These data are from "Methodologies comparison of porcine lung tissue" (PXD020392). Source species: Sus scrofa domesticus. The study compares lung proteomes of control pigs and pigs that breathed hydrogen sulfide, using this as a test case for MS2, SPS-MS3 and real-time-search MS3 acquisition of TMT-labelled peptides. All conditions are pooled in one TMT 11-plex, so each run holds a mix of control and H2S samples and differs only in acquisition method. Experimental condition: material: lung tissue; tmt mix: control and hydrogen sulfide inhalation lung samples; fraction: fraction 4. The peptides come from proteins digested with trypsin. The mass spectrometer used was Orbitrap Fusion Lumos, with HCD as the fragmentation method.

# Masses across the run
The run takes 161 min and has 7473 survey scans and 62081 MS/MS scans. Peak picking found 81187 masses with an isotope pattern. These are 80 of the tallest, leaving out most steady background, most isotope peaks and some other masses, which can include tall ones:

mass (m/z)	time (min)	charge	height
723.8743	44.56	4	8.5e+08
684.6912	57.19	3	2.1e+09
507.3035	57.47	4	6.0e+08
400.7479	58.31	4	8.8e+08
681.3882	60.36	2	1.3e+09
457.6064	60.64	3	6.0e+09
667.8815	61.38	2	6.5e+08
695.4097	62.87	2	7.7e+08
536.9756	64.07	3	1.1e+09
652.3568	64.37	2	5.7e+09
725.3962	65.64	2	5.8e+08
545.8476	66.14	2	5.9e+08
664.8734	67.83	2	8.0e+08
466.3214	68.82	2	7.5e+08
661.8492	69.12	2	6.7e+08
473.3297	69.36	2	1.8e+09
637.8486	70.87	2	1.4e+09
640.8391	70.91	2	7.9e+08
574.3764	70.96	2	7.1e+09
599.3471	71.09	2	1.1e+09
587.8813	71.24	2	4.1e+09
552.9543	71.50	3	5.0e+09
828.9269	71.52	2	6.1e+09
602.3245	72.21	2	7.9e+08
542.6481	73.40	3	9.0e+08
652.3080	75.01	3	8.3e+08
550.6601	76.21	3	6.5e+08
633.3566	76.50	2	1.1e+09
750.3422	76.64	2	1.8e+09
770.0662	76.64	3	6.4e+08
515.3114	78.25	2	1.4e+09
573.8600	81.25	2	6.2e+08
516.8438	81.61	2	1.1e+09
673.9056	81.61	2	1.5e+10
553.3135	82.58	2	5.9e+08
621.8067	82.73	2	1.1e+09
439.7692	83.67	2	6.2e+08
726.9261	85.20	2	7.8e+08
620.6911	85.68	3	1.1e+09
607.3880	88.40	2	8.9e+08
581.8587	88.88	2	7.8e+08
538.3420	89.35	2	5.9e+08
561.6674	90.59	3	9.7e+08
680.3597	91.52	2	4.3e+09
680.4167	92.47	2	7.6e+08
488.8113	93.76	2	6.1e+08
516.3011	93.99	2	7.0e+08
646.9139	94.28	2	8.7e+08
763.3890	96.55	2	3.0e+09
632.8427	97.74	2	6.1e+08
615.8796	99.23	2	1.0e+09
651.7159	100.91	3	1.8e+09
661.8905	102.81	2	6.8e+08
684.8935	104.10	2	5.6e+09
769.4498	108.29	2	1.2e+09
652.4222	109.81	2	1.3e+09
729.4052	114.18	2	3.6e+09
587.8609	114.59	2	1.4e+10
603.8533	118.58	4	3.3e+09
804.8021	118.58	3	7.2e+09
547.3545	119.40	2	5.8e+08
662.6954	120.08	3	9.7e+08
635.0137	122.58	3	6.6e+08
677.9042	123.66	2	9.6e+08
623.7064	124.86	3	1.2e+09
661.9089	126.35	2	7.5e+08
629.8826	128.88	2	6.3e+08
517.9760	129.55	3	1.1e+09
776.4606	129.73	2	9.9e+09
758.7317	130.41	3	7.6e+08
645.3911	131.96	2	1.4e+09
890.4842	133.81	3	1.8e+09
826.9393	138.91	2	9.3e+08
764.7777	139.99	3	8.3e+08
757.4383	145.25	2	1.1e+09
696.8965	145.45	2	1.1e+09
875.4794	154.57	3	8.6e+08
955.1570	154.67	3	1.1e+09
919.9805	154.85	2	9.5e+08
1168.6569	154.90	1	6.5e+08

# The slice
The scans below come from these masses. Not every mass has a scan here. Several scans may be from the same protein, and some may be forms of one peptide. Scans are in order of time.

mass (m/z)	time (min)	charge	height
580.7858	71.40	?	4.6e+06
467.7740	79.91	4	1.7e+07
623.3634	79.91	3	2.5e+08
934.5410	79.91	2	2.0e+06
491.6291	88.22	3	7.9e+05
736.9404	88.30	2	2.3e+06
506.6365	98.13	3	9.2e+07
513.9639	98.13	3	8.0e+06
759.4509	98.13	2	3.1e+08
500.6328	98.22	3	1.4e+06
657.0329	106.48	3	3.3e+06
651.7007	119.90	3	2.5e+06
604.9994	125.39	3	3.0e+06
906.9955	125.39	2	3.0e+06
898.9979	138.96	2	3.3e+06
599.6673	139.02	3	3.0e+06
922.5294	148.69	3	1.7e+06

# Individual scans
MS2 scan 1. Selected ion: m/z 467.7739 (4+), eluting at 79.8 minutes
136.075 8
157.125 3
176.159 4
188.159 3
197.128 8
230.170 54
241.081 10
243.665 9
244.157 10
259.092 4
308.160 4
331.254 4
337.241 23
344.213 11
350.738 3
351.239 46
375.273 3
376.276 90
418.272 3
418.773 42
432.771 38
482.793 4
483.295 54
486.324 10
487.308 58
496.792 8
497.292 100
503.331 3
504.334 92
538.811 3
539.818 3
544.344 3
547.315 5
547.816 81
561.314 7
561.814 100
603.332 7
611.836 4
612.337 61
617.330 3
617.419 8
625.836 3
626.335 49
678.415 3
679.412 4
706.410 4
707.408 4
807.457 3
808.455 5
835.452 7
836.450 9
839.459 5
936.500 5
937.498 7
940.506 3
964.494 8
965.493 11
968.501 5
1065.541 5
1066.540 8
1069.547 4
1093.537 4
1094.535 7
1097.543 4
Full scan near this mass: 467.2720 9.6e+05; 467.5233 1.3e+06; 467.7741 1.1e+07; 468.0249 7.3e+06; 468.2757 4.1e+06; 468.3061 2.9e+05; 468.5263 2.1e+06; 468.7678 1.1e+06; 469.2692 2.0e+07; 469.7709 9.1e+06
Annotation:
b4++: 497.292
b5++: 561.814
y2: 504.334
y1: 376.276
y2-NH3: 487.308
tag ion: 230.170
b6++: 626.335
b2++: 351.239
b3++: 432.771
b1: 344.213
y2-H2O: 486.324
y2-NH3++: 244.157
int. EE-H2O: 241.081
imm(Y): 136.075
y3: 617.419
int. EE: 259.092
b6-H2O++: 617.330
Potential peptides:
* [TMT6plex]-NK[TMT6plex]YEEEIQK[TMT6plex] (0.99)

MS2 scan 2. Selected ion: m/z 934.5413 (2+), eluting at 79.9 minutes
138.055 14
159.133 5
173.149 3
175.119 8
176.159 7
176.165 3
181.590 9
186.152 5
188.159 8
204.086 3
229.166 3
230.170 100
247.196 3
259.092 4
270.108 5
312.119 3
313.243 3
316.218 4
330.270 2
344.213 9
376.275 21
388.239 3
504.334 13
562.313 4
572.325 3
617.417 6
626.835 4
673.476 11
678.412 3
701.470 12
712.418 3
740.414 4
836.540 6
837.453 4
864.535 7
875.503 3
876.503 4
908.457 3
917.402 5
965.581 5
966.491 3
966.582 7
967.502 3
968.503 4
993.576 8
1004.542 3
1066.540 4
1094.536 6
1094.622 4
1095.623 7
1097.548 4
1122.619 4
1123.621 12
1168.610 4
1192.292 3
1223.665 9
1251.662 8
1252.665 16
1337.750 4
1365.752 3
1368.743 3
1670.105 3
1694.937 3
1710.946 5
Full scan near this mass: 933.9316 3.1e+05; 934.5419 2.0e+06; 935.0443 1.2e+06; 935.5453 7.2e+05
Same neutral mass as scan 1, at another charge and at about the same time. Shared peaks include that scan's b1, y1, y2 and y3.
Annotation:
tag ion: 230.170
y1: 376.275
y2: 504.334
b2: 701.470
a2: 673.476
b1: 344.213
a6: 1223.665
b6: 1251.662
b4: 993.576
b3: 864.535
a3: 836.540
y3: 617.417
a4: 965.581
b5: 1122.619
a1: 316.218
a5: 1094.622
y6: 1004.542
y5: 875.503
Potential peptides:
* [TMT6plex]-NK[TMT6plex]YEEEIQK[TMT6plex] (0.99)

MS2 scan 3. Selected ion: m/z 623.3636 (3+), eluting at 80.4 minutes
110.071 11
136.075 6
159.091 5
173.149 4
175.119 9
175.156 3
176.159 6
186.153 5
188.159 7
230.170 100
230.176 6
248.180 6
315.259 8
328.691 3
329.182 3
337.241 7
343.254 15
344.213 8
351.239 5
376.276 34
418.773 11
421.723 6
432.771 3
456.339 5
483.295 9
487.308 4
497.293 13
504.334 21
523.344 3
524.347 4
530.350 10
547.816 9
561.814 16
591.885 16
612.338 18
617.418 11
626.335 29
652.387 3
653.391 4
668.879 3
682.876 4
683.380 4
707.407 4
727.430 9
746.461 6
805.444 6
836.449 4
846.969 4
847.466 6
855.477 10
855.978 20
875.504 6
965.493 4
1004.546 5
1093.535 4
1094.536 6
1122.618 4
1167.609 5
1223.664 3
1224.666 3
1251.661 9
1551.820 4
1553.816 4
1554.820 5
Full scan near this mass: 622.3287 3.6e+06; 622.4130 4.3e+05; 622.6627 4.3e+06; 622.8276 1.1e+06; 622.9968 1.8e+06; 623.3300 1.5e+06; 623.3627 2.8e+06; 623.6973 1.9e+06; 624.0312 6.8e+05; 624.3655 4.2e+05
Same neutral mass as scan 2, in a different charge state. Recurring here: that scan's b1, b5, b6, y1, y2, y3, y5 and y6.
Annotation:
tag ion: 230.170
y1: 376.276
b6++: 626.335
y2: 504.334
b5++: 561.814
b4++: 497.293
y3: 617.418
b6: 1251.661
b1: 344.213
y5: 875.504
y4: 746.461
imm(Y): 136.075
y7: 1167.609
b2++: 351.239
y6: 1004.546
b7++ iso1: 683.380
y2-NH3: 487.308
b5: 1122.618
b7++: 682.876
b3++: 432.771
a6 iso1: 1224.666
a6: 1223.664
Potential peptides:
* [TMT6plex]-NK[TMT6plex]YEEEIQK[TMT6plex] (0.99)

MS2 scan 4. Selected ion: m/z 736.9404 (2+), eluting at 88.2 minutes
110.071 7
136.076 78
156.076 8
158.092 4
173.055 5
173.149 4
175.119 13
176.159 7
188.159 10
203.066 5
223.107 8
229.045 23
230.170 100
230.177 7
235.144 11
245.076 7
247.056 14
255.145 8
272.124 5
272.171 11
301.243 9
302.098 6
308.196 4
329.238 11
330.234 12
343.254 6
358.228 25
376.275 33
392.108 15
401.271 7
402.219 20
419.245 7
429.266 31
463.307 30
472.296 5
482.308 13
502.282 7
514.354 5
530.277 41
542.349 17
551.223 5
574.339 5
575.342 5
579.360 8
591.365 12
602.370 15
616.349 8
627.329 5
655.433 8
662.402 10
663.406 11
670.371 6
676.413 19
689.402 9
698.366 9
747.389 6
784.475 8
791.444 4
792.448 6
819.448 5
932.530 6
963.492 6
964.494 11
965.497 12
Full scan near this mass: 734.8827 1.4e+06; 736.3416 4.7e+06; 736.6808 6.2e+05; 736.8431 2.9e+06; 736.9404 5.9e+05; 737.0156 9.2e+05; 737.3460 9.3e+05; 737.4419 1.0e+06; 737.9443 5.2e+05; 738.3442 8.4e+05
Annotation:
tag ion: 230.170
y1: 376.275
b2: 429.266
b1: 358.228
b3: 542.349
y3: 602.370
a1: 330.234
y4: 689.402
b4: 655.433
b5: 784.475
a2: 401.271
a3: 514.354
Potential peptides:
* [TMT6plex]-QAILESPEK[TMT6plex] (0.99)

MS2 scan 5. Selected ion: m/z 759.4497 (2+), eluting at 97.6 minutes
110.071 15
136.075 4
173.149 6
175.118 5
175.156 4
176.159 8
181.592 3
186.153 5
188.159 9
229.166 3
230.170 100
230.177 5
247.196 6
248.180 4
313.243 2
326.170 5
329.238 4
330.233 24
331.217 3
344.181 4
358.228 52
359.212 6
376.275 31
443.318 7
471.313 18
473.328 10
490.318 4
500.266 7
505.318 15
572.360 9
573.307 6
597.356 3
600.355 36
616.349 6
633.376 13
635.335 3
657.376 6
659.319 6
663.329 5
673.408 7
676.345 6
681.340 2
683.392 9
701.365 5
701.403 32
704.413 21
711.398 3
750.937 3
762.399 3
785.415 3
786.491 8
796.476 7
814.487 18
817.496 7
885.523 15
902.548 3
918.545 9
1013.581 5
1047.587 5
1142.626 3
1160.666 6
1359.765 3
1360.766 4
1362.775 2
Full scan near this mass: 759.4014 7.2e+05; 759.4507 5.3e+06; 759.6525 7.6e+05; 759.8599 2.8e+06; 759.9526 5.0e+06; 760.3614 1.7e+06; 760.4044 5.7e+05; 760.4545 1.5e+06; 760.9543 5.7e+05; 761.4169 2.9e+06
Annotation:
tag ion: 230.170
b1: 358.228
b3: 600.355
b4: 701.403
y1: 376.275
a1: 330.233
y4: 704.413
b2: 471.313
b5: 814.487
b6: 885.523
y2: 505.318
y3: 633.376
a3: 572.360
y6: 918.545
b4-H2O: 683.392
a5: 786.491
b5-H2O: 796.476
y5: 817.496
a2: 443.318
a4: 673.408
y3-NH3: 616.349
y8: 1160.666
y7: 1047.587
int. LET-H2O: 326.170
b7: 1013.581
int. LET: 344.181
prec-NH3++: 750.937
b8: 1142.626
Potential peptides:
* [TMT6plex]-QLETLAQEK[TMT6plex] (0.99)

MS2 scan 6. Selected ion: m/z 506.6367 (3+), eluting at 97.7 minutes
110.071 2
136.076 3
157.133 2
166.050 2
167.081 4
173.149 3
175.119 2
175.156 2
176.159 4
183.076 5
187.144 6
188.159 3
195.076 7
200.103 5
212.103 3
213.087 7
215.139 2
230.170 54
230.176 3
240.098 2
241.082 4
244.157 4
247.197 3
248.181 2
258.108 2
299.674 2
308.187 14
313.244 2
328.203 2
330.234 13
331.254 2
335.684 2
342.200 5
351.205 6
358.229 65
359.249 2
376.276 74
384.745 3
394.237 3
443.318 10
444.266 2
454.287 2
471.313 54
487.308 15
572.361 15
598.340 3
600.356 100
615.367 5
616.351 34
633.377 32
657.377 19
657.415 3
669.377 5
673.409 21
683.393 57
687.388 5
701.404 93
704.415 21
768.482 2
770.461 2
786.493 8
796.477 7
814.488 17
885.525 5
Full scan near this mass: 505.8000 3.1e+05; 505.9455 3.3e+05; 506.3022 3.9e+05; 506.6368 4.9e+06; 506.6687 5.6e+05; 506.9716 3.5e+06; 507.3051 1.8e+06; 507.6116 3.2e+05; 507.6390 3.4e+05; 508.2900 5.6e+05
The same neutral mass as scan 5, at another charge and at about the same time. The peaks in common include that scan's b2, b3, b4, b5, b6, y1, y3 and y4.
Annotation:
b3: 600.356
b4: 701.404
y1: 376.276
b1: 358.229
b4-H2O: 683.393
tag ion: 230.170
b2: 471.313
y3-NH3: 616.351
y3: 633.377
a4: 673.409
y4: 704.415
b5: 814.488
y2-H2O: 487.308
a3: 572.361
y3-H2O++: 308.187
a1: 330.234
a2: 443.318
a5: 786.493
b5-H2O: 796.477
int. TL-CO: 187.144
int. AQ: 200.103
y3-H2O: 615.367
y4-NH3: 687.388
b6: 885.525
y2-H2O++: 244.157
b2-NH3: 454.287
int. TL: 215.139
int. QE-H2O: 240.098
int. QE: 258.108
y1-NH3: 359.249
Potential peptides:
* [TMT6plex]-QLETLAQEK[TMT6plex] (0.99)

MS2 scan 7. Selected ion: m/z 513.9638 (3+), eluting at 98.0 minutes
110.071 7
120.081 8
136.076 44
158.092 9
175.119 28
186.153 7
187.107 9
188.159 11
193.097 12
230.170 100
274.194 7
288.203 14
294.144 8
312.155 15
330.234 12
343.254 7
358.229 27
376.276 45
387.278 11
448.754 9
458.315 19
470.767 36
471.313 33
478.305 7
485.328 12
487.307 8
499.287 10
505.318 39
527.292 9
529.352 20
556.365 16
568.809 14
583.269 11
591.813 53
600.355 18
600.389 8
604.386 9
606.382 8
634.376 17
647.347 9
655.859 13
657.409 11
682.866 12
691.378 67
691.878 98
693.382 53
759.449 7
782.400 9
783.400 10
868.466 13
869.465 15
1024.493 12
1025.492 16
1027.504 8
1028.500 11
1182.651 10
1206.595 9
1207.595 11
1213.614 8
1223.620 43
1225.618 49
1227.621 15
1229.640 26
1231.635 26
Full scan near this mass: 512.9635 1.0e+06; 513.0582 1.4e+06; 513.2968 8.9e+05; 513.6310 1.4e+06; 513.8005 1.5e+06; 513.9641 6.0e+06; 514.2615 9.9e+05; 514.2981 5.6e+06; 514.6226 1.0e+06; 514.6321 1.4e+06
Annotation:
tag ion: 230.170
y1: 376.276
y6++: 470.767
b2: 471.313
b1: 358.229
b3: 600.355
a1: 330.234
y8: 1182.651
Potential peptides:
* [TMT6plex]-QLETLAQEK[TMT6plex] plus a sodium ion in place of a proton (+21.982 Da), site not determined (0.30)
* something else (0.70)

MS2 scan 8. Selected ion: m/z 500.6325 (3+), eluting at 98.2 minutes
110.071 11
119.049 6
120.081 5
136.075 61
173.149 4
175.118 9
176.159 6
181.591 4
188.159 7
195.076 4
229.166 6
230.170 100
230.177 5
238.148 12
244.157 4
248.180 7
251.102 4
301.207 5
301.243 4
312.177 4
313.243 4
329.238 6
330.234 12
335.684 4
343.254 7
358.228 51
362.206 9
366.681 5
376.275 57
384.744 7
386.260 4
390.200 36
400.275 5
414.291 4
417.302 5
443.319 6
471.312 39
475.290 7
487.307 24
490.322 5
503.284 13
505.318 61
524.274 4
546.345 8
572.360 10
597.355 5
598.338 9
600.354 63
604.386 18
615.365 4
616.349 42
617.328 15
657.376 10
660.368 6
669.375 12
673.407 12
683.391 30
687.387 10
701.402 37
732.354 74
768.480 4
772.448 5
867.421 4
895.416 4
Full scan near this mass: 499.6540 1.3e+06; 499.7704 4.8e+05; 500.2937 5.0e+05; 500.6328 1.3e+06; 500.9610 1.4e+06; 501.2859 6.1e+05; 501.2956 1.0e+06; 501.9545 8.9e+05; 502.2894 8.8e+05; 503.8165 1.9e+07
Annotation:
tag ion: 230.170
b3: 600.354
y1: 376.275
b1: 358.228
b2: 471.312
b4: 701.402
b4-H2O: 683.391
y2: 487.307
a1: 330.234
y4-NH3: 669.375
a4: 673.407
a3: 572.360
y3-NH3: 598.338
a2: 443.319
y3-H2O: 597.355
y2++: 244.157
y3: 615.365
Potential peptides:
* [TMT6plex]-QLETLAQE[Dehydrated]K[TMT6plex] (0.45)
* [TMT6plex]-QLET[Dehydrated]LAQEK[TMT6plex] (0.05)
* something else (0.50)

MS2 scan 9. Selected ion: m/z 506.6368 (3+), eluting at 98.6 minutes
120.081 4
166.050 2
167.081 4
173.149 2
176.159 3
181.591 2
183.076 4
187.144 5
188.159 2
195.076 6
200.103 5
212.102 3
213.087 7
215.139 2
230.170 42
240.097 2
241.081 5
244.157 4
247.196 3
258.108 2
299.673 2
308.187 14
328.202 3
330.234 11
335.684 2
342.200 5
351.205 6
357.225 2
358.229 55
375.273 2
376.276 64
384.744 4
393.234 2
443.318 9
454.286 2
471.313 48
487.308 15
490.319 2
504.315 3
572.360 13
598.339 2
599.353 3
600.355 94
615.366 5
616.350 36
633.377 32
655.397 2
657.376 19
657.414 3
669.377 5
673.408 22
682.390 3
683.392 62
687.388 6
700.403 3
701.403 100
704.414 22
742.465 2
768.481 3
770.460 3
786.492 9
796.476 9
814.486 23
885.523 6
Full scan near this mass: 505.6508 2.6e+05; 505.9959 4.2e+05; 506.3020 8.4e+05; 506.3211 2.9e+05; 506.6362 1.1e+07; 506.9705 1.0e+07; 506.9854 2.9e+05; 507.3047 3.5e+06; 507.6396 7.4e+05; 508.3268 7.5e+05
Same precursor as scan 6. Recurring here: scan 6's b2, b3, b4, b5, b6, y1, y3 and y4.
Annotation:
b4: 701.403
b3: 600.355
y1: 376.276
b4-H2O: 683.392
b1: 358.229
b2: 471.313
tag ion: 230.170
y3-NH3: 616.350
y3: 633.377
b5: 814.486
y4: 704.414
a4: 673.408
y2-H2O: 487.308
y3-H2O++: 308.187
a3: 572.360
a1: 330.234
a5: 786.492
b5-H2O: 796.476
a2: 443.318
b6: 885.523
y4-NH3: 687.388
int. TL-CO: 187.144
y3-H2O: 615.366
int. AQ: 200.103
y2-H2O++: 244.157
int. QE-H2O: 240.097
b2-NH3: 454.286
int. QE: 258.108
int. TL: 215.139
Potential peptides:
* [TMT6plex]-QLETLAQEK[TMT6plex] (0.99)

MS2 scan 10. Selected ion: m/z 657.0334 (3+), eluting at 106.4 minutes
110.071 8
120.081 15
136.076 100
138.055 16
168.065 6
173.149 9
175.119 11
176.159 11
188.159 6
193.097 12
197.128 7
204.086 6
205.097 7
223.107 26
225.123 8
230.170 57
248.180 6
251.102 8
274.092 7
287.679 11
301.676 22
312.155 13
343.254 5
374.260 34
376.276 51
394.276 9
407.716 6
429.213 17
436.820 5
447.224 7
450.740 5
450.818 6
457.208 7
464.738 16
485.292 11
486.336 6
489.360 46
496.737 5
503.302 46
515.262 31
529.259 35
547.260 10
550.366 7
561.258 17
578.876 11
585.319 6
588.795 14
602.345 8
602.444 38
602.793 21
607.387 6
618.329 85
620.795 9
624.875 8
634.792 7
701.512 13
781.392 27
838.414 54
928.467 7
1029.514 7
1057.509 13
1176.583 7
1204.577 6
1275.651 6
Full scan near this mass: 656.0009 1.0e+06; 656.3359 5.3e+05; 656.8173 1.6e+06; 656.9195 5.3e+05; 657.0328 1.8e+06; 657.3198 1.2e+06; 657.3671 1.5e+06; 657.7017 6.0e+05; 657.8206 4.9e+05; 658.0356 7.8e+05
Annotation:
tag ion: 230.170
y1: 376.276
y2: 489.360
y3: 602.444
b3++: 301.676
b7++: 561.258
imm(F): 120.081
b7-CH4SO: 1057.509
y4: 701.512
b3: 602.345
b8++: 634.792
b6-CH4SO: 928.467
b8-CH4SO: 1204.577
b3-NH3: 585.319
b6++: 496.737
Potential peptides:
* [TMT6plex]-RTDM[Oxidation]ENEFVIIK[TMT6plex] (0.99)

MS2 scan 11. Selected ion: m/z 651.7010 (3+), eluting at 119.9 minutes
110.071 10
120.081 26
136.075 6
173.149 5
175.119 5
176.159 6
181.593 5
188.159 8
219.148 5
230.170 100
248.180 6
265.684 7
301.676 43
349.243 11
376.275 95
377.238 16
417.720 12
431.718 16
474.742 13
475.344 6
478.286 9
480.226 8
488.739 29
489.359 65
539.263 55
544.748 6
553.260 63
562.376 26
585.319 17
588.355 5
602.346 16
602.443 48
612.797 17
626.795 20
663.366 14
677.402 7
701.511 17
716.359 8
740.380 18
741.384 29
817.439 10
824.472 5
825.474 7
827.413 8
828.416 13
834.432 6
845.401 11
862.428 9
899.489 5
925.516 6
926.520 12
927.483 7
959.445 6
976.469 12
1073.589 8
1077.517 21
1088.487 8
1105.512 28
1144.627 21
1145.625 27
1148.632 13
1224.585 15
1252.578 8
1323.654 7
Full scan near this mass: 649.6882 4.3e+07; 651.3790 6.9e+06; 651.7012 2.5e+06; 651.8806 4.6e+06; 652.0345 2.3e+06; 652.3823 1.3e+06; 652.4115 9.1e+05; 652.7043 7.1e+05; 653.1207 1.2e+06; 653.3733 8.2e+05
Relative to scan 10, the neutral mass is about 16.00 Da lighter. The peaks in common include scan 10's b3, b3++, y1, y2, y3 and y4. Moved by the same mass, divided by the ion's charge: scan 10's b6++ to 488.739, b7++ to 553.260, b8++ to 626.795.
Annotation:
tag ion: 230.170
y1: 376.275
y2: 489.359
b7++: 553.260
y3: 602.443
b3++: 301.676
b6++: 488.739
b7: 1105.512
imm(F): 120.081
a7: 1077.517
b8++: 626.795
b3-NH3: 585.319
y4: 701.511
b5++: 431.718
b3: 602.346
a8: 1224.585
b6: 976.469
b5-NH3: 845.401
b5: 862.428
b7-NH3: 1088.487
b8: 1252.578
b4-NH3: 716.359
b6-NH3++: 480.226
b6-NH3: 959.445
b7-NH3++: 544.748
a5: 834.432
Potential peptides:
* [TMT6plex]-RTDMENEFVIIK[TMT6plex] (0.99)
Looks chimeric with: [TMT6plex]-FTFDSVK[TMT6plex], 2+, precursor 651.38. Ions: y2 475.344, b2 478.286, y3 562.376, y4 677.402, b4 740.380, y5 824.472, b5 827.413, y6 925.516

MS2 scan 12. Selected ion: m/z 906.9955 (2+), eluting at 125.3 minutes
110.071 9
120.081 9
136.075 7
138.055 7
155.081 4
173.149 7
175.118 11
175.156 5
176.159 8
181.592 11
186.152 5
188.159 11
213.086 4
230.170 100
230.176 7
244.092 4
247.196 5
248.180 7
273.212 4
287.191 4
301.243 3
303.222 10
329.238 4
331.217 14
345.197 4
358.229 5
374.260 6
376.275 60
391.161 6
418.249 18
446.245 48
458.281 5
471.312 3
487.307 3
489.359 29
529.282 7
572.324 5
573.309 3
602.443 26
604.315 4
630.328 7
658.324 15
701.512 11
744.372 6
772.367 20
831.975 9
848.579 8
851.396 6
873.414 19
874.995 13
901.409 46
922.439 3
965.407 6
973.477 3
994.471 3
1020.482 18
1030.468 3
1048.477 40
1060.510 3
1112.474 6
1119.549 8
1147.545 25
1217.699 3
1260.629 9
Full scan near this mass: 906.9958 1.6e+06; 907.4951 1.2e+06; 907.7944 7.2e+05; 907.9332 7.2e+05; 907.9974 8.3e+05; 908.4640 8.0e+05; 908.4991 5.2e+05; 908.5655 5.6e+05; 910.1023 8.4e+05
Relative to scan 10, this peptide measures about 156.10 Da lighter. The peaks in common include that scan's y1, y2, y3 and y4. Moved by the same mass: scan 10's b3 to 446.245 (b2 here).
Annotation:
tag ion: 230.170
y1: 376.275
b2: 446.245
b6-CH4SO: 901.409
b7-CH4SO: 1048.477
y2: 489.359
y3: 602.443
b8-CH4SO: 1147.545
b5-CH4SO: 772.367
a2: 418.249
b4-CH4SO: 658.324
b1: 331.217
prec-CH4SO++: 874.995
y4: 701.512
a1: 303.222
imm(F): 120.081
b9-CH4SO: 1260.629
y5: 848.579
b3-CH4SO: 529.282
b7: 1112.474
b6: 965.407
int. NEF: 391.161
Potential peptides:
* [TMT6plex]-TDM[Oxidation]ENEFVIIK[TMT6plex] (0.99)

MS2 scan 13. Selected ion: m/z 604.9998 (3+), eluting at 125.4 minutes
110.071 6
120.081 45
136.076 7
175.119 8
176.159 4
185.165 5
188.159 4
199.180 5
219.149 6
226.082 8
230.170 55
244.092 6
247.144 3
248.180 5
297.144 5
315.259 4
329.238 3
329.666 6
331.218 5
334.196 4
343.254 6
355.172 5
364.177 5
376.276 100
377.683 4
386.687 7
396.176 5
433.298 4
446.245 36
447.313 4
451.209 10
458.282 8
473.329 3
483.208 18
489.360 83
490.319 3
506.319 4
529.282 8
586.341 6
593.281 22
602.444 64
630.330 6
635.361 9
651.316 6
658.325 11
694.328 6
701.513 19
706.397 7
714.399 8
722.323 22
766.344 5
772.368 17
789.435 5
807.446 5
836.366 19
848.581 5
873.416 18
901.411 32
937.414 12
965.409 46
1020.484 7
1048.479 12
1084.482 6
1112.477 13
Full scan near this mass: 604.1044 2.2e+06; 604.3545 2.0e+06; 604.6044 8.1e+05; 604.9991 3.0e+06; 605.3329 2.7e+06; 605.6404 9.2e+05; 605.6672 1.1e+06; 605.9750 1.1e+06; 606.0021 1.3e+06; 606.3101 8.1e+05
The same neutral mass as scan 12, at another charge and at about the same time. The peaks in common include scan 12's b2, b6, b7, y1, y2, y3, y4 and y5.
Annotation:
y1: 376.276
y2: 489.360
y3: 602.444
tag ion: 230.170
b6: 965.409
imm(F): 120.081
b2: 446.245
b6-CH4SO: 901.411
b4: 722.323
b3: 593.281
b5: 836.366
y4: 701.513
b5-CH4SO: 772.368
b7: 1112.477
b7-CH4SO: 1048.479
a6: 937.414
b4-CH4SO: 658.325
int. EN-H2O: 226.082
b3-CH4SO: 529.282
int. EN: 244.092
a4: 694.328
int. FV-CO: 219.149
a7: 1084.482
b1: 331.218
y5: 848.581
int. FV: 247.144
Potential peptides:
* [TMT6plex]-TDM[Oxidation]ENEFVIIK[TMT6plex] (0.99)

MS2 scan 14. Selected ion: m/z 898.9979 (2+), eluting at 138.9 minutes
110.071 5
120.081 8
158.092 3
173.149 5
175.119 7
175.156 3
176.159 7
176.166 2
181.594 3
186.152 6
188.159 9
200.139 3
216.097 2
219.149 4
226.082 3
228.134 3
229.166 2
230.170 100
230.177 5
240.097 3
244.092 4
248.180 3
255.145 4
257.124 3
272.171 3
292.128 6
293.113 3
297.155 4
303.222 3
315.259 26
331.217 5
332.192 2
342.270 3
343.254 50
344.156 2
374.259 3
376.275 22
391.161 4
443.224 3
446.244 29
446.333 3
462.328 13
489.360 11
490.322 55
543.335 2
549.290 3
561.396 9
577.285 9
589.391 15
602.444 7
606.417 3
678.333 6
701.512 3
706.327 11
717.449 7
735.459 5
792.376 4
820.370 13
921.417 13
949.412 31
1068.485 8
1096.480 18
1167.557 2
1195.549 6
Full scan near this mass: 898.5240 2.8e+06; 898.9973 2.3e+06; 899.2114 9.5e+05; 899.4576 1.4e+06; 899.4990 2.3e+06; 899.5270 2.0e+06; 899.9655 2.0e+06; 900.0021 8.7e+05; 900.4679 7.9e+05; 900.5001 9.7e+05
Against scan 12, this peptide measures about 16.00 Da lighter. Shared peaks include that scan's b1, b2, y1, y2, y3 and y4. Shifted by that mass: that scan's b6 to 949.412, b7 to 1096.480.
Annotation:
tag ion: 230.170
b6: 949.412
b2: 446.244
y1: 376.275
b7: 1096.480
a6: 921.417
b5: 820.370
y2: 489.360
b4: 706.327
b3: 577.285
a7: 1068.485
imm(F): 120.081
y3: 602.444
b8: 1195.549
a4: 678.333
b1: 331.217
a5: 792.376
int. NEF: 391.161
y4: 701.512
a3: 549.290
a1: 303.222
a8: 1167.557
Potential peptides:
* [TMT6plex]-TDMENEFVIIK[TMT6plex] (0.99)

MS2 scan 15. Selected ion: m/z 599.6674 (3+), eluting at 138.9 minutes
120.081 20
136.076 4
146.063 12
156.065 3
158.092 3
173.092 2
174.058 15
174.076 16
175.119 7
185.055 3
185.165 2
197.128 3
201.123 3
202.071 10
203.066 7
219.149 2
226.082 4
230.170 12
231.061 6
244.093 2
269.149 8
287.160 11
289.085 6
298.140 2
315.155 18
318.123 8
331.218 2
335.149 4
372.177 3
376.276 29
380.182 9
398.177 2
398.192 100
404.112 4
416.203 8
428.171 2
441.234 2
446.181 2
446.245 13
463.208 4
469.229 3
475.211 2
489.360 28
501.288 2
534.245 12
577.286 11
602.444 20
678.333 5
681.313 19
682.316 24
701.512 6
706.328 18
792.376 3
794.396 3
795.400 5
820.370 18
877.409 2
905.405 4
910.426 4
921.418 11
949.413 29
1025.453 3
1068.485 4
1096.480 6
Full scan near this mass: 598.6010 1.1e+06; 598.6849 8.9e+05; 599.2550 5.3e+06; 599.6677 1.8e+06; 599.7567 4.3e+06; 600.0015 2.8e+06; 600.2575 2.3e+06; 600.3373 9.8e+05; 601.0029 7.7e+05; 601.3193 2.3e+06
Same neutral mass as scan 14, at another charge and at about the same time. Shared peaks include scan 14's b4, b5, b6, b7, y1, y2, y3 and y4.
Annotation:
b6: 949.413
y1: 376.276
y2: 489.360
imm(F): 120.081
y3: 602.444
b5: 820.370
b4: 706.328
b2: 446.245
tag ion: 230.170
b3: 577.286
a6: 921.418
b7: 1096.480
y4: 701.512
a4: 678.333
a7: 1068.485
a5: 792.376
b1: 331.218
Potential peptides:
* [TMT6plex]-TDMENEFVIIK[TMT6plex] (0.99)

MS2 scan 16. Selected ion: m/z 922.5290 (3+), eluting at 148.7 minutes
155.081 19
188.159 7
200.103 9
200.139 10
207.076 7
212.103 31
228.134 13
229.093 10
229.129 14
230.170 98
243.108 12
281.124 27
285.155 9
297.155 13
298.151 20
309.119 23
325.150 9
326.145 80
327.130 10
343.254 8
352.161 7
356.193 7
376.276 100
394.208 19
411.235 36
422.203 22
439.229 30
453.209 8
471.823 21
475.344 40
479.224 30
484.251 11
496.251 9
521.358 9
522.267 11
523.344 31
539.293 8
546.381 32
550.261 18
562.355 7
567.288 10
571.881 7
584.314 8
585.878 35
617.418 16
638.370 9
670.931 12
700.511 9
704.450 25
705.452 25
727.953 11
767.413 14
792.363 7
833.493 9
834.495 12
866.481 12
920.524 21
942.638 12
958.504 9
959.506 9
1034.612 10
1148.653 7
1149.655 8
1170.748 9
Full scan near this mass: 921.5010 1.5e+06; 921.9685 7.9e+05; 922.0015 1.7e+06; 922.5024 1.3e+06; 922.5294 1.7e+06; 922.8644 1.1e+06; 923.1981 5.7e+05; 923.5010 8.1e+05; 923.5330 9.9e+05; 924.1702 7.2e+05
Annotation:
y1: 376.276
tag ion: 230.170
b6++: 585.878
y2: 523.344
b4++: 471.823
y4: 767.413
b4: 942.638
y5: 866.481
b8++: 670.931
b9++: 727.953
int. LGN: 285.155
b2: 700.511
b6: 1170.748
y3: 638.370
b5++: 521.358
b1: 343.254
Potential peptides:
* [TMT6plex]-LK[TMT6plex]LEVELGNM[Oxidation]QGLVEDFK[TMT6plex] (0.99)

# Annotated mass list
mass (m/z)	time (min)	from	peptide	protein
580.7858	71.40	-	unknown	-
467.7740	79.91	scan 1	[TMT6plex]-NK[TMT6plex]YEEEIQK[TMT6plex]	KRT4 (or a close relative)
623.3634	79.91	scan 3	[TMT6plex]-NK[TMT6plex]YEEEIQK[TMT6plex]	KRT4 (or a close relative)
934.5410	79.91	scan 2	[TMT6plex]-NK[TMT6plex]YEEEIQK[TMT6plex]	KRT4 (or a close relative)
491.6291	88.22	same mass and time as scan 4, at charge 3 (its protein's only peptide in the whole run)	[TMT6plex]-QAILESPEK[TMT6plex]	FOXP1 (rests on one peptide)
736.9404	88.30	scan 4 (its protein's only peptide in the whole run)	[TMT6plex]-QAILESPEK[TMT6plex]	FOXP1 (rests on one peptide)
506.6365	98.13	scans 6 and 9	[TMT6plex]-QLETLAQEK[TMT6plex]	KRT4 (or a close relative)
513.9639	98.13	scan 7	[TMT6plex]-QLETLAQEK[TMT6plex] with a sodium ion in place of a proton (+21.982 Da); the site is not settled (only a guess)	KRT4 (or a close relative), if the peptide is right
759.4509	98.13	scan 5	[TMT6plex]-QLETLAQEK[TMT6plex]	KRT4 (or a close relative)
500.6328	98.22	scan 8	[TMT6plex]-QLETLAQE[Dehydrated]K[TMT6plex] (only a guess)	KRT4 (or a close relative), if the peptide is right
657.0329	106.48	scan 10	[TMT6plex]-RTDM[Oxidation]ENEFVIIK[TMT6plex]	KRT4 (or a close relative)
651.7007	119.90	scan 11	[TMT6plex]-RTDMENEFVIIK[TMT6plex]	KRT4 (or a close relative)
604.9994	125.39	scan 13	[TMT6plex]-TDM[Oxidation]ENEFVIIK[TMT6plex]	KRT4 (or a close relative)
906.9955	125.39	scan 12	[TMT6plex]-TDM[Oxidation]ENEFVIIK[TMT6plex]	KRT4 (or a close relative)
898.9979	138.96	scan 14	[TMT6plex]-TDMENEFVIIK[TMT6plex]	KRT4 (or a close relative)
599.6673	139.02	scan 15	[TMT6plex]-TDMENEFVIIK[TMT6plex]	KRT4 (or a close relative)
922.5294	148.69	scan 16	[TMT6plex]-LK[TMT6plex]LEVELGNM[Oxidation]QGLVEDFK[TMT6plex]	KRT4 (or a close relative)

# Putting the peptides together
- Scans 1, 2, 3, 5, 6, 9, 10, 11, 12, 13, 14, 15 and 16: 5 peptides of Keratin, type II cytoskeletal 8 (KRT4, A0A8D0U081). These scans cover residues 136-183 of its 542 residues. Scans 7 and 8 may belong here too.